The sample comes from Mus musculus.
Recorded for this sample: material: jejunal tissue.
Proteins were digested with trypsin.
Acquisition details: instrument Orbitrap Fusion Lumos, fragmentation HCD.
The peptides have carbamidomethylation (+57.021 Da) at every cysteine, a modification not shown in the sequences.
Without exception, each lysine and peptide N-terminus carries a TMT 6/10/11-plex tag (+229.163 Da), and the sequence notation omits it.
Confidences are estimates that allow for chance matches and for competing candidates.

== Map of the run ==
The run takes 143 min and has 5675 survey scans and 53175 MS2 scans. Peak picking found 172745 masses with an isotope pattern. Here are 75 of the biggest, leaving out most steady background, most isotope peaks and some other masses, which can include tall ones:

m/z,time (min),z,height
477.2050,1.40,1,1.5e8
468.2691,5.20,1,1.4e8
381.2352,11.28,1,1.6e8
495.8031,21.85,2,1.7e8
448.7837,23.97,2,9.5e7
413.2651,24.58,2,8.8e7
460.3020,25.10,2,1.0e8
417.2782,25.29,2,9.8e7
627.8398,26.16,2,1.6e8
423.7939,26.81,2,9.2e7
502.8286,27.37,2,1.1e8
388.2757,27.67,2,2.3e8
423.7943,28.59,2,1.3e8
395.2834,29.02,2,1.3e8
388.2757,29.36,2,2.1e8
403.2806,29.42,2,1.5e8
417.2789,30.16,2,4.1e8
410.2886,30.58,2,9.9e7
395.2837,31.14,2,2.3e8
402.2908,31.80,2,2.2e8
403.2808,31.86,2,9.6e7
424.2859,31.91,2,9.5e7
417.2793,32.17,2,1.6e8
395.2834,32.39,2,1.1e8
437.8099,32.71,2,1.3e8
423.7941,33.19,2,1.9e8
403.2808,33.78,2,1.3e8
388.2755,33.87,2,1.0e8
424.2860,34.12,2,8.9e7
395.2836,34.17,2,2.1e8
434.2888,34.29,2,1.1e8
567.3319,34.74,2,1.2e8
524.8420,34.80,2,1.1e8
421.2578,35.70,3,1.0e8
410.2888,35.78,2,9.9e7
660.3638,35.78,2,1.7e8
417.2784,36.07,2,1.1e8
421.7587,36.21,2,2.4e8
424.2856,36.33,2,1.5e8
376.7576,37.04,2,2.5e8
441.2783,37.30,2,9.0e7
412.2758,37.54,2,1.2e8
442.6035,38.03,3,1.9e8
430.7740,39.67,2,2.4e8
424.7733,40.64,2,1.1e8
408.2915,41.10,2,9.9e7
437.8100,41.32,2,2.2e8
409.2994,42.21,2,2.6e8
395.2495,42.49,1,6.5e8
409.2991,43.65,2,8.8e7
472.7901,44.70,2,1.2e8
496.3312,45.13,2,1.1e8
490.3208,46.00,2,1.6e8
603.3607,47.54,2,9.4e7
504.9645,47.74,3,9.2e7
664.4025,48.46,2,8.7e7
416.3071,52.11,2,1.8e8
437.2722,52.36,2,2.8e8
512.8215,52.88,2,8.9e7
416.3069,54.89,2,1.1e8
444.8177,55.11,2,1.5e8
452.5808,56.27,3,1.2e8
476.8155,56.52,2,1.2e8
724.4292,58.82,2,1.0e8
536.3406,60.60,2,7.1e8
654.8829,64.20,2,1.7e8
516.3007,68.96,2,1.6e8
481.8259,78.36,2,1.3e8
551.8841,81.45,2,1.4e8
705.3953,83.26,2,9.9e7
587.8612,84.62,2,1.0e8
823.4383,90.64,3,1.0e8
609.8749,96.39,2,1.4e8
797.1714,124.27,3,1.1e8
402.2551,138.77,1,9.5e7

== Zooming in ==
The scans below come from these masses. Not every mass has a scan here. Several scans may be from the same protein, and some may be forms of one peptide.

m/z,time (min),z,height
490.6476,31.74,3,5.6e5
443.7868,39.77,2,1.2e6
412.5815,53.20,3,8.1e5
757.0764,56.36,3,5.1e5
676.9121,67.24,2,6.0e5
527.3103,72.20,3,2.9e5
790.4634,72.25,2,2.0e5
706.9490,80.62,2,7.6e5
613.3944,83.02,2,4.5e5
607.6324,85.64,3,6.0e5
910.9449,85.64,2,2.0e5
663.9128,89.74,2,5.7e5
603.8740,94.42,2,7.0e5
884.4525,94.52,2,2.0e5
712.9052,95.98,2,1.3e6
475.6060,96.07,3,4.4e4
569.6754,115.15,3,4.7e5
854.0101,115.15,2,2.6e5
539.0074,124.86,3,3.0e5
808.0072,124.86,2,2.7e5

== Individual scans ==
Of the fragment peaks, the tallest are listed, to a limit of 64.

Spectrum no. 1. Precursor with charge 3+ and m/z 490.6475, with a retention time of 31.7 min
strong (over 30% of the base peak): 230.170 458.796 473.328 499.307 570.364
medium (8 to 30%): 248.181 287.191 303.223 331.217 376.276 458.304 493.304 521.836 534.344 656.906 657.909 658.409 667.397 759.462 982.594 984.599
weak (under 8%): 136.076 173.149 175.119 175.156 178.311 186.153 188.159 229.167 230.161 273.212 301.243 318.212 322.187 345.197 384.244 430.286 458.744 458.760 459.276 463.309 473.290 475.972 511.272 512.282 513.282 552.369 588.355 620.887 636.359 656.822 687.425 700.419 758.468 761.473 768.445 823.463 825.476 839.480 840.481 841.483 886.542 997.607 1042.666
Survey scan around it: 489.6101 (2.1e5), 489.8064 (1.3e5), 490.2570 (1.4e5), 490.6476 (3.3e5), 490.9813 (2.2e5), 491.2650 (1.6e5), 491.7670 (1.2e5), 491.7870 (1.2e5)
Potential peptides:
1) TPPKDPK (95%)
From: Beta-1,4 N-acetylgalactosaminyltransferase 2 (B4galnt2, Q09199)
Annotated peaks: 376.276 -> y1, 473.328 -> y2, 588.355 -> y3, 1042.666 -> y5, 521.836 -> y5(2+), 570.364 -> y6(2+), 331.217 -> b1, 997.607 -> b5, 499.307 -> b5(2+), 303.223 -> a1, 552.369 -> int(PPK), 667.397 -> int(PPKD), 230.170 -> whole tag

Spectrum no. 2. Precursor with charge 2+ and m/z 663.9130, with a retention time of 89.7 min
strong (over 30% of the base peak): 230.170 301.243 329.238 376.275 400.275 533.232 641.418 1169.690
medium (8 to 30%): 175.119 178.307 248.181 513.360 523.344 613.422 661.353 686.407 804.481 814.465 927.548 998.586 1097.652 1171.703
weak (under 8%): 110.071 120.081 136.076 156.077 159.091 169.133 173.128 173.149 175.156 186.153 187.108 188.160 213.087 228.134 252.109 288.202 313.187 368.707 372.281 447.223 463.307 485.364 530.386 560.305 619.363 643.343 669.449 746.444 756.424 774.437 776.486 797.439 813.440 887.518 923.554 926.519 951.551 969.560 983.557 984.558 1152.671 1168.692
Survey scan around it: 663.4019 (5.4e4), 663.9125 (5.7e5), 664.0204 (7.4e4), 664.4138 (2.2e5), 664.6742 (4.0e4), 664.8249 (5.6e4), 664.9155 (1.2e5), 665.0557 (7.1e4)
Potential peptides:
1) VALQYFK (99%)
From: Beta-1,4 N-acetylgalactosaminyltransferase 2 (B4galnt2, Q09199)
Annotated peaks: 376.275 -> y1, 523.344 -> y2, 686.407 -> y3, 814.465 -> y4, 927.548 -> y5, 998.586 -> y6, 329.238 -> b1, 400.275 -> b2, 513.360 -> b3, 641.418 -> b4, 804.481 -> b5, 951.551 -> b6, 797.439 -> y4-NH3, 301.243 -> a1, 372.281 -> a2, 485.364 -> a3, 613.422 -> a4, 776.486 -> a5, 923.554 -> a6, 313.187 -> int(ALQ), 120.081 -> imm F, 136.076 -> imm Y, 230.170 -> whole tag

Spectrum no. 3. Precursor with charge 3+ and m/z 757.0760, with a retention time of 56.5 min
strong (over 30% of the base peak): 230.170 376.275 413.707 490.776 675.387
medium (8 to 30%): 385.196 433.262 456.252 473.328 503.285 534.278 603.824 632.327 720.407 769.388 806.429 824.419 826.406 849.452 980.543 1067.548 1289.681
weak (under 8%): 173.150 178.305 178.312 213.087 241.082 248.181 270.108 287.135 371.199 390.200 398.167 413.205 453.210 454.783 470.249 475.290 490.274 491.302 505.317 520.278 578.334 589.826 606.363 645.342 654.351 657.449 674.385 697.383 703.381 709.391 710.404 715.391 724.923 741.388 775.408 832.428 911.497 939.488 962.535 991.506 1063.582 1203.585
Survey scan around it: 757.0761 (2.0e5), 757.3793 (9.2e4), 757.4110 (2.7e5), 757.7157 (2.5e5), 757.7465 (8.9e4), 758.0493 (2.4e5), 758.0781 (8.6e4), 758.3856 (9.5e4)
Potential peptides:
1) YKDDPETLENTEK (99%)
From: ABPA2 (Scgb1b2, O35176)
Annotated peaks: 376.275 -> y1, 505.317 -> y2, 606.363 -> y3, 720.407 -> y4, 849.452 -> y5, 962.535 -> y6, 1063.582 -> y7, 1289.681 -> y9, 645.342 -> y9(2+), 433.262 -> b3(2+), 980.543 -> b4, 490.776 -> b4(2+), 603.824 -> b6(2+), 654.351 -> b7(2+), 775.408 -> b9(2+), 832.428 -> b10(2+), 703.381 -> y4-NH3, 230.170 -> whole tag

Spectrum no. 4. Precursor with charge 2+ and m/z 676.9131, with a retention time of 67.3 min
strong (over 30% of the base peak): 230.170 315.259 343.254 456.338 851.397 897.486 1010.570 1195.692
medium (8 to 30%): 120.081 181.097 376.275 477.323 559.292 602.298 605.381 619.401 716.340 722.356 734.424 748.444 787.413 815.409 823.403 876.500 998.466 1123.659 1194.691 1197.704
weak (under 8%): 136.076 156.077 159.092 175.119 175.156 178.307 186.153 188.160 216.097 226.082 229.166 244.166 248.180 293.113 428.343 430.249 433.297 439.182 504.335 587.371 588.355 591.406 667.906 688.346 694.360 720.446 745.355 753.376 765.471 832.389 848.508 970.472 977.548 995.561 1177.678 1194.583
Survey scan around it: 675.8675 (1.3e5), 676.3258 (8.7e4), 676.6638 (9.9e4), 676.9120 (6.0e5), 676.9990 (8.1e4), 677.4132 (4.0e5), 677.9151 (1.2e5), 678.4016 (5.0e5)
Potential peptides:
1) LLYEQTK (99%)
From: Beta-1,4 N-acetylgalactosaminyltransferase 2 (B4galnt2, Q09199)
Annotated peaks: 376.275 -> y1, 477.323 -> y2, 605.381 -> y3, 734.424 -> y4, 897.486 -> y5, 1010.570 -> y6, 343.254 -> b1, 456.338 -> b2, 619.401 -> b3, 748.444 -> b4, 876.500 -> b5, 977.548 -> b6, 587.371 -> y3-H2O, 588.355 -> y3-NH3, 315.259 -> a1, 428.343 -> a2, 591.406 -> a3, 720.446 -> a4, 848.508 -> a5, 667.906 -> precursor-H2O(2+), 293.113 -> int(YE), 136.076 -> imm Y, 230.170 -> whole tag

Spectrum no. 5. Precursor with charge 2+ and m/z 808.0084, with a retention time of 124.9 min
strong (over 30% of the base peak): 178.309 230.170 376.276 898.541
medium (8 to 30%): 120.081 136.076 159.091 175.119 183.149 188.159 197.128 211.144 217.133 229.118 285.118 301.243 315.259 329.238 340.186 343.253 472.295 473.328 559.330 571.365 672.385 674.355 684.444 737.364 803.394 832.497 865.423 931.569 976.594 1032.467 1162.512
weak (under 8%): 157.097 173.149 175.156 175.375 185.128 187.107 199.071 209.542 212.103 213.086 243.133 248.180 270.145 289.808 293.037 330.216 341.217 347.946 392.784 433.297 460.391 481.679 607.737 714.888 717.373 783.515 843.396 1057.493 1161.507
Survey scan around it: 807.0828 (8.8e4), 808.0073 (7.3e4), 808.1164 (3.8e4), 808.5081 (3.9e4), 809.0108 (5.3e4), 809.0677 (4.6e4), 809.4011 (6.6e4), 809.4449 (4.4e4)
Potential peptides:
1) IEVLVDVLEK (99%)
From: Beta-1,4 N-acetylgalactosaminyltransferase 2 (B4galnt2, Q09199)
Annotated peaks: 376.276 -> y1, 832.497 -> y5, 931.569 -> y6, 343.253 -> b1, 472.295 -> b2, 571.365 -> b3, 684.444 -> b4, 783.515 -> b5, 898.541 -> b6, 315.259 -> a1, 230.170 -> whole tag

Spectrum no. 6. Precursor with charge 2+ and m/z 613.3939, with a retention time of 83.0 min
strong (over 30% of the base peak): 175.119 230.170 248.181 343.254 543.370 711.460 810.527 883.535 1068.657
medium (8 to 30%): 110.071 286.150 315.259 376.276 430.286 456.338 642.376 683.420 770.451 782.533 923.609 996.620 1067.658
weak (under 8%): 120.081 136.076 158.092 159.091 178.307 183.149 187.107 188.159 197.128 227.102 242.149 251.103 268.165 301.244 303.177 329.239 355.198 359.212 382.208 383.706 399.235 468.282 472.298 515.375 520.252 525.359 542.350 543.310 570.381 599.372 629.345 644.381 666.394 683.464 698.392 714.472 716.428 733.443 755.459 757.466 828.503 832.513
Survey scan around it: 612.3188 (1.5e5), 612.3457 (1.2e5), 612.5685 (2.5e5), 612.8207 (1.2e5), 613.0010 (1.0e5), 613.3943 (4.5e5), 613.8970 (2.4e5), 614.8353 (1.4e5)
Potential peptides:
1) ILSPAVLQR (99%)
From: Mannose-1-phosphate guanylyltransferase catalytic subunit beta (Gmppb, Q8BTZ7)
Annotated peaks: 175.119 -> y1, 303.177 -> y2, 683.420 -> y6, 770.451 -> y7, 883.535 -> y8, 343.254 -> b1, 456.338 -> b2, 543.370 -> b3, 711.460 -> b5, 810.527 -> b6, 923.609 -> b7, 158.092 -> y1-NH3, 286.150 -> y2-NH3, 399.235 -> y3-NH3, 666.394 -> y6-NH3, 525.359 -> b3-H2O, 315.259 -> a1, 515.375 -> a3, 683.464 -> a5, 782.533 -> a6, 242.149 -> int(LQ), 268.165 -> int(PAV), 355.198 -> int(SPAV), 230.170 -> whole tag

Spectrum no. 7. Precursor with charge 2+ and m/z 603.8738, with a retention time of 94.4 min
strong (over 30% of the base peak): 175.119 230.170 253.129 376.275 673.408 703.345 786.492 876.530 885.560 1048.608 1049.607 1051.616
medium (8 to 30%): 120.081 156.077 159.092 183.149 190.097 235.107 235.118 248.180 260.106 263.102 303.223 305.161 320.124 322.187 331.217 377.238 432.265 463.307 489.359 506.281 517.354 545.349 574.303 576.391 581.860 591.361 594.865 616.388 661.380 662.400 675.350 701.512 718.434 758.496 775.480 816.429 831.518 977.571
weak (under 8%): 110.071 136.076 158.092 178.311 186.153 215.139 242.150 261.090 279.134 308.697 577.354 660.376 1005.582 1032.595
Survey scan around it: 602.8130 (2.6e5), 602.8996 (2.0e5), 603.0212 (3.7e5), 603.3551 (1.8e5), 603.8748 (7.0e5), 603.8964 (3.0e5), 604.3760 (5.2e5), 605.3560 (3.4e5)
Potential peptides:
1) TTIAGLVFR (99%)
From: Proteasome subunit beta type-10 (Psmb10, O35955)
Annotated peaks: 175.119 -> y1, 322.187 -> y2, 591.361 -> y5, 662.400 -> y6, 775.480 -> y7, 876.530 -> y8, 331.217 -> b1, 432.265 -> b2, 545.349 -> b3, 616.388 -> b4, 673.408 -> b5, 786.492 -> b6, 885.560 -> b7, 158.092 -> y1-NH3, 305.161 -> y2-NH3, 303.223 -> a1, 517.354 -> a3, 758.496 -> a6, 594.865 -> precursor-H2O(2+), 242.150 -> int(IAG), 120.081 -> imm F, 230.170 -> whole tag

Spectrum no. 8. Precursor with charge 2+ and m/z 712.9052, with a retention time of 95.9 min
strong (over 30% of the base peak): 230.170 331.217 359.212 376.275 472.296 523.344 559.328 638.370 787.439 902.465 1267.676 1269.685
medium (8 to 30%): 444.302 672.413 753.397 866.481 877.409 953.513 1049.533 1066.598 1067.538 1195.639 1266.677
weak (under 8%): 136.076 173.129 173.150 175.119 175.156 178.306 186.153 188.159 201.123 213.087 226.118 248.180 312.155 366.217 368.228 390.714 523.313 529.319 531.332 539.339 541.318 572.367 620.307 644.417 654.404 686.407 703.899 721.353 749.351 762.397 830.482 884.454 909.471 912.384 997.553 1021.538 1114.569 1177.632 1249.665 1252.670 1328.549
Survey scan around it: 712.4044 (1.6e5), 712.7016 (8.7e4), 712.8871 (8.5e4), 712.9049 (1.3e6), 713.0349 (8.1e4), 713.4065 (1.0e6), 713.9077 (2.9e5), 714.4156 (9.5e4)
Potential peptides:
1) ELSLDDFK (99%)
From: Thioredoxin-dependent peroxide reductase, mitochondrial (Prdx3, P20108)
Annotated peaks: 376.275 -> y1, 523.344 -> y2, 638.370 -> y3, 753.397 -> y4, 866.481 -> y5, 953.513 -> y6, 1066.598 -> y7, 359.212 -> b1, 472.296 -> b2, 559.328 -> b3, 672.413 -> b4, 787.439 -> b5, 902.465 -> b6, 1049.533 -> b7, 541.318 -> b3-H2O, 654.404 -> b4-H2O, 884.454 -> b6-H2O, 331.217 -> a1, 444.302 -> a2, 531.332 -> a3, 644.417 -> a4, 1021.538 -> a7, 703.899 -> precursor-H2O(2+), 173.129 -> int(LS-CO), 201.123 -> int(LS), 230.170 -> whole tag

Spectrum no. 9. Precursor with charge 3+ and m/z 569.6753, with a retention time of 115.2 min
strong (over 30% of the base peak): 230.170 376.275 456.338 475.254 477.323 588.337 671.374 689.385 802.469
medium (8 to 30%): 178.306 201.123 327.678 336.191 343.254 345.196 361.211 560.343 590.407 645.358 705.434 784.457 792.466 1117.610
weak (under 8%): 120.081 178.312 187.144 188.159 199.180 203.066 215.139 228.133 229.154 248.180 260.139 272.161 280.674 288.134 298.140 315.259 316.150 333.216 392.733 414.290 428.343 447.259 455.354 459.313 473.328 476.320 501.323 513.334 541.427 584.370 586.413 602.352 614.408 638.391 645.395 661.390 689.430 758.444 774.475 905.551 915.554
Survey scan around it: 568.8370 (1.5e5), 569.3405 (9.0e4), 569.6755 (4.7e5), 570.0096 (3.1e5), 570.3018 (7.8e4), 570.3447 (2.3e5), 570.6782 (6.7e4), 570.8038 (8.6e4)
Potential peptides:
1) MNITLLSDITK (99%)
From: Thioredoxin-dependent peroxide reductase, mitochondrial (Prdx3, P20108)
Annotated peaks: 376.275 -> y1, 477.323 -> y2, 590.407 -> y3, 705.434 -> y4, 792.466 -> y5, 905.551 -> y6, 560.343 -> y8(2+), 361.211 -> b1, 475.254 -> b2, 588.337 -> b3, 689.385 -> b4, 802.469 -> b5, 915.554 -> b6, 1117.610 -> b8, 459.313 -> y2-H2O, 671.374 -> b4-H2O, 784.457 -> b5-H2O, 333.216 -> a1, 447.259 -> a2, 661.390 -> a4, 774.475 -> a5, 187.144 -> int(IT-CO), 201.123 -> int(LS), 203.066 -> int(SD), 215.139 -> int(IT), 228.133 -> int(NI), 298.140 -> int(LSD-H2O), 316.150 -> int(LSD), 230.170 -> whole tag

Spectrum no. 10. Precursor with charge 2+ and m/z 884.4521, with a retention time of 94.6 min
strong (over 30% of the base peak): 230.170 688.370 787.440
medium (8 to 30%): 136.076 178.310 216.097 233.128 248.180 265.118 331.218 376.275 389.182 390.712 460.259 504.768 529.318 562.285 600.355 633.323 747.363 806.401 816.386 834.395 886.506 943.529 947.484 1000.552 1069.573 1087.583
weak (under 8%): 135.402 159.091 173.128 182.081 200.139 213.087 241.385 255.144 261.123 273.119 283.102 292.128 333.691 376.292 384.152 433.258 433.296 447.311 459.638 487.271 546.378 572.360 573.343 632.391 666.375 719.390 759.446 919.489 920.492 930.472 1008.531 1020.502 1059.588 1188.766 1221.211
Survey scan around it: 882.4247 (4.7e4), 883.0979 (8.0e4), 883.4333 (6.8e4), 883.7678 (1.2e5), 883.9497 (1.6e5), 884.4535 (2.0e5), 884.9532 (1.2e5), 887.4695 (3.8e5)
Potential peptides:
1) TELDVVGGSVQGNTY (99%)
From: Beta-1,4 N-acetylgalactosaminyltransferase 2 (B4galnt2, Q09199)
Annotated peaks: 182.081 -> y1, 331.218 -> b1, 460.259 -> b2, 573.343 -> b3, 688.370 -> b4, 787.440 -> b5, 886.506 -> b6, 943.529 -> b7, 1000.552 -> b8, 1087.583 -> b9, 265.118 -> y2-H2O, 1069.573 -> b9-H2O, 759.446 -> a5, 1059.588 -> a9, 273.119 -> int(GNT), 136.076 -> imm Y, 230.170 -> whole tag

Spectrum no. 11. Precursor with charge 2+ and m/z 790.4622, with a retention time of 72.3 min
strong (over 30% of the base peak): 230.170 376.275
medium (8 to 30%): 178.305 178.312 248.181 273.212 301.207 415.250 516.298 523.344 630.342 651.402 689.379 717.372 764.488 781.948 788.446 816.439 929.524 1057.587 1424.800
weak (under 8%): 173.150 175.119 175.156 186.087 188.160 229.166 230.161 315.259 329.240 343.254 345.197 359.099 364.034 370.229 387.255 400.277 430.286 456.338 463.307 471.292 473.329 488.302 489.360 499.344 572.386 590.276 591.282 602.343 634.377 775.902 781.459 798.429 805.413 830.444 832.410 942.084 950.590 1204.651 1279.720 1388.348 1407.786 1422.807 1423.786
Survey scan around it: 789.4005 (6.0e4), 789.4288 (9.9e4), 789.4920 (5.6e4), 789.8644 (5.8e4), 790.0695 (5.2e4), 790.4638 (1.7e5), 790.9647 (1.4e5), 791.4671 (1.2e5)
Potential peptides:
1) ANTNSVIQFK (99%)
From: Beta-1,4 N-acetylgalactosaminyltransferase 2 (B4galnt2, Q09199)
Annotated peaks: 376.275 -> y1, 523.344 -> y2, 651.402 -> y3, 764.488 -> y4, 950.590 -> y6, 1279.720 -> y9, 301.207 -> b1, 415.250 -> b2, 516.298 -> b3, 630.342 -> b4, 717.372 -> b5, 816.439 -> b6, 929.524 -> b7, 1057.587 -> b8, 1204.651 -> b9, 634.377 -> y3-NH3, 798.429 -> b6-H2O, 273.212 -> a1, 387.255 -> a2, 488.302 -> a3, 602.343 -> a4, 689.379 -> a5, 788.446 -> a6, 781.459 -> precursor-H2O(2+), 781.948 -> precursor-NH3(2+), 230.170 -> whole tag

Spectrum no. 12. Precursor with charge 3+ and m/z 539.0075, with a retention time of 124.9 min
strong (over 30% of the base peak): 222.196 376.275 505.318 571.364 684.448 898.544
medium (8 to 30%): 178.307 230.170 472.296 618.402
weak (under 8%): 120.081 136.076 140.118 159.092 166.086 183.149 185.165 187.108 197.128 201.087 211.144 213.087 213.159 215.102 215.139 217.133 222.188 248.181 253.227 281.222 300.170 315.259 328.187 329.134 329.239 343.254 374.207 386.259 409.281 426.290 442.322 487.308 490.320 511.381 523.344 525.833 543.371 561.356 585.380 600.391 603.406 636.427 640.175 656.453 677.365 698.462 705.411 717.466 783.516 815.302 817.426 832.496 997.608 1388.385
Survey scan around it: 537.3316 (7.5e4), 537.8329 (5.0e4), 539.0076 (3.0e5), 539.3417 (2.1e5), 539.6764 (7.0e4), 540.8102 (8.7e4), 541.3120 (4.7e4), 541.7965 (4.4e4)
Same neutral mass as scan 5, in a different charge state and at about the same time. Recurring here: scan 5's b1, b2, b3, b4, b5, b6, y1 and y5.
Potential peptides:
1) IEVLVDVLEK (99%)
From: Beta-1,4 N-acetylgalactosaminyltransferase 2 (B4galnt2, Q09199)
Annotated peaks: 376.275 -> y1, 505.318 -> y2, 618.402 -> y3, 717.466 -> y4, 832.496 -> y5, 343.254 -> b1, 472.296 -> b2, 571.364 -> b3, 684.448 -> b4, 783.516 -> b5, 898.544 -> b6, 997.608 -> b7, 487.308 -> y2-H2O, 600.391 -> y3-H2O, 315.259 -> a1, 543.371 -> a3, 656.453 -> a4, 185.165 -> int(VL-CO), 187.108 -> int(VD-CO), 213.159 -> int(VL), 215.102 -> int(VD), 328.187 -> int(LVD), 230.170 -> whole tag

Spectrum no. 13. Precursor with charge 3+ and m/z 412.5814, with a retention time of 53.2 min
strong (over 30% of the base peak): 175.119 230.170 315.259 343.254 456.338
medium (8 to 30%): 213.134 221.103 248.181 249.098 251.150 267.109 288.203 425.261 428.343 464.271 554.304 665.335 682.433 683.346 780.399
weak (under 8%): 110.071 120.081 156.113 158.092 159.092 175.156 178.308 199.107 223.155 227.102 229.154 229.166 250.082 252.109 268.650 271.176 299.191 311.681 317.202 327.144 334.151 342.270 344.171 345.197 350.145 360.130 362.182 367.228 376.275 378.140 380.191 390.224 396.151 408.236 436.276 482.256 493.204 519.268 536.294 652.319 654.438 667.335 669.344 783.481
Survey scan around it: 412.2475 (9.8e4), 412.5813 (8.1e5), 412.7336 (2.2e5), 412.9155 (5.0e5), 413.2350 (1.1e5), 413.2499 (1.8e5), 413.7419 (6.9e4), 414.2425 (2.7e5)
Potential peptides:
1) LLPEEHLR (99%)
From: Beta-1,4 N-acetylgalactosaminyltransferase 2 (B4galnt2, Q09199)
Annotated peaks: 175.119 -> y1, 288.203 -> y2, 425.261 -> y3, 213.134 -> y3(2+), 554.304 -> y4, 683.346 -> y5, 780.399 -> y6, 343.254 -> b1, 456.338 -> b2, 682.433 -> b4, 158.092 -> y1-NH3, 271.176 -> y2-NH3, 408.236 -> y3-NH3, 536.294 -> y4-H2O, 268.650 -> y4-H2O(2+), 665.335 -> y5-H2O, 315.259 -> a1, 428.343 -> a2, 654.438 -> a4, 199.107 -> int(PE-CO), 223.155 -> int(HL-CO), 227.102 -> int(PE), 249.098 -> int(EH-H2O), 251.150 -> int(HL), 267.109 -> int(EH), 362.182 -> int(EHL-H2O), 378.140 -> int(EEH-H2O), 380.191 -> int(EHL), 396.151 -> int(EEH), 493.204 -> int(PEEH), 110.071 -> imm H, 230.170 -> whole tag

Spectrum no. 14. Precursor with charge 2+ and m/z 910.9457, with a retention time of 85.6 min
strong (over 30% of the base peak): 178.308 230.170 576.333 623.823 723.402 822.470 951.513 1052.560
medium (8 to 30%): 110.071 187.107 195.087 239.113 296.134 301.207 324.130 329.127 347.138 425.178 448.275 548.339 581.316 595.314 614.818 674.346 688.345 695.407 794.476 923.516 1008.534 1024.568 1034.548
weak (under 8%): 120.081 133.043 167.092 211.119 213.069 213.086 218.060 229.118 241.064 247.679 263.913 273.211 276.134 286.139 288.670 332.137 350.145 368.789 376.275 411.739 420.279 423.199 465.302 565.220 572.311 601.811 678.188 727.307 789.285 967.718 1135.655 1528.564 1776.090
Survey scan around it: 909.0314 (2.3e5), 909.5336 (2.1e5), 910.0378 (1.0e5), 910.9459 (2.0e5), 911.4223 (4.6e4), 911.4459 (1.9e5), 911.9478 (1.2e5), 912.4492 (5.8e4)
Potential peptides:
1) AFQFVETHGEVCPA (99%)
From: Thioredoxin-dependent peroxide reductase, mitochondrial (Prdx3, P20108)
Annotated peaks: 187.107 -> y2, 347.138 -> y3, 301.207 -> b1, 448.275 -> b2, 576.333 -> b3, 723.402 -> b4, 822.470 -> b5, 951.513 -> b6, 1052.560 -> b7, 595.314 -> b8(2+), 623.823 -> b9(2+), 688.345 -> b10(2+), 329.127 -> y3-H2O, 1034.548 -> b7-H2O, 614.818 -> b9-H2O(2+), 273.211 -> a1, 420.279 -> a2, 548.339 -> a3, 695.407 -> a4, 794.476 -> a5, 923.516 -> a6, 1024.568 -> a7, 167.092 -> int(HG-CO), 195.087 -> int(HG), 211.119 -> int(TH-CO), 229.118 -> int(VE), 239.113 -> int(TH), 276.134 -> int(FQ), 286.139 -> int(GEV), 296.134 -> int(THG), 324.130 -> int(HGE), 423.199 -> int(FQF), 425.178 -> int(ETHG), 110.071 -> imm H, 120.081 -> imm F, 133.043 -> imm C(cam), 230.170 -> whole tag

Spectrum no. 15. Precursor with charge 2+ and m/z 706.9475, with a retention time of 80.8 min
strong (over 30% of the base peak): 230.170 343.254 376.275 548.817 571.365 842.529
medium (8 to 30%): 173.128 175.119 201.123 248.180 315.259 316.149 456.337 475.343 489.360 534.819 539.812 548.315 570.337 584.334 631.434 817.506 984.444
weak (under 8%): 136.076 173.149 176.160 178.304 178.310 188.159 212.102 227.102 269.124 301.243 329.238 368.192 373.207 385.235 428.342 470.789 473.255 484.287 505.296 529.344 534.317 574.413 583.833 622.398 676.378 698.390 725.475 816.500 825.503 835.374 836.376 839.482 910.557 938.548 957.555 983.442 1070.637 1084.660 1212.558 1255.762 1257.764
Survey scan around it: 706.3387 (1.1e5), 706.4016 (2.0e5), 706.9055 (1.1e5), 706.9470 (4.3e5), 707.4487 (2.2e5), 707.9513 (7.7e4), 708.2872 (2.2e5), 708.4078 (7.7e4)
Potential peptides:
1) IIDPNGVVK (99%)
From: Thioredoxin-dependent peroxide reductase, mitochondrial (Prdx3, P20108)
Annotated peaks: 376.275 -> y1, 475.343 -> y2, 574.413 -> y3, 631.434 -> y4, 842.529 -> y6, 957.555 -> y7, 1070.637 -> y8, 343.254 -> b1, 456.337 -> b2, 571.365 -> b3, 839.482 -> b6, 938.548 -> b7, 825.503 -> y6-NH3, 315.259 -> a1, 428.342 -> a2, 910.557 -> a7, 269.124 -> int(PNG), 368.192 -> int(PNGV), 230.170 -> whole tag

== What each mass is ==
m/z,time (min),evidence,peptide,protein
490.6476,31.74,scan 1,TPPKDPK,B4galnt2
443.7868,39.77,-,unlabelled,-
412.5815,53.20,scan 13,LLPEEHLR,B4galnt2
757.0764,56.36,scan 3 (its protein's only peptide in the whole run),YKDDPETLENTEK,Scgb1b2 (rests on one peptide)
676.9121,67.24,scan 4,LLYEQTK,B4galnt2
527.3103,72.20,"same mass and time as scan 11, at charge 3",ANTNSVIQFK,B4galnt2
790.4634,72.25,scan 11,ANTNSVIQFK,B4galnt2
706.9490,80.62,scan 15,IIDPNGVVK,Prdx3
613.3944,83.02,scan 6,ILSPAVLQR,Gmppb
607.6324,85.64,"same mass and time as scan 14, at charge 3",AFQFVETHGEVCPA,Prdx3
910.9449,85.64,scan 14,AFQFVETHGEVCPA,Prdx3
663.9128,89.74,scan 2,VALQYFK,B4galnt2
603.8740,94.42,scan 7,TTIAGLVFR,Psmb10
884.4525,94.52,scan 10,TELDVVGGSVQGNTY,B4galnt2
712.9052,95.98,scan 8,ELSLDDFK,Prdx3
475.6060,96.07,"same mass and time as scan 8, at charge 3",ELSLDDFK,Prdx3
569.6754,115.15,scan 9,MNITLLSDITK,Prdx3
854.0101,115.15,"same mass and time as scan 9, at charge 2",MNITLLSDITK,Prdx3
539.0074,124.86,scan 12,IEVLVDVLEK,B4galnt2
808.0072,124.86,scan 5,IEVLVDVLEK,B4galnt2

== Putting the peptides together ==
- Scans 1, 2, 4, 5, 10, 11, 12 and 13: 7 peptides of Beta-1,4 N-acetylgalactosaminyltransferase 2 (B4galnt2, Q09199). These scans cover residues 60-67, 355-379, 383-389, 468-474 and 487-503 of its 510 residues.
- Scans 8, 9, 14 and 15: 4 peptides of Thioredoxin-dependent peroxide reductase, mitochondrial (Prdx3, P20108). These scans cover residues 85-92, 157-167, 189-197 and 219-232 of its 257 residues.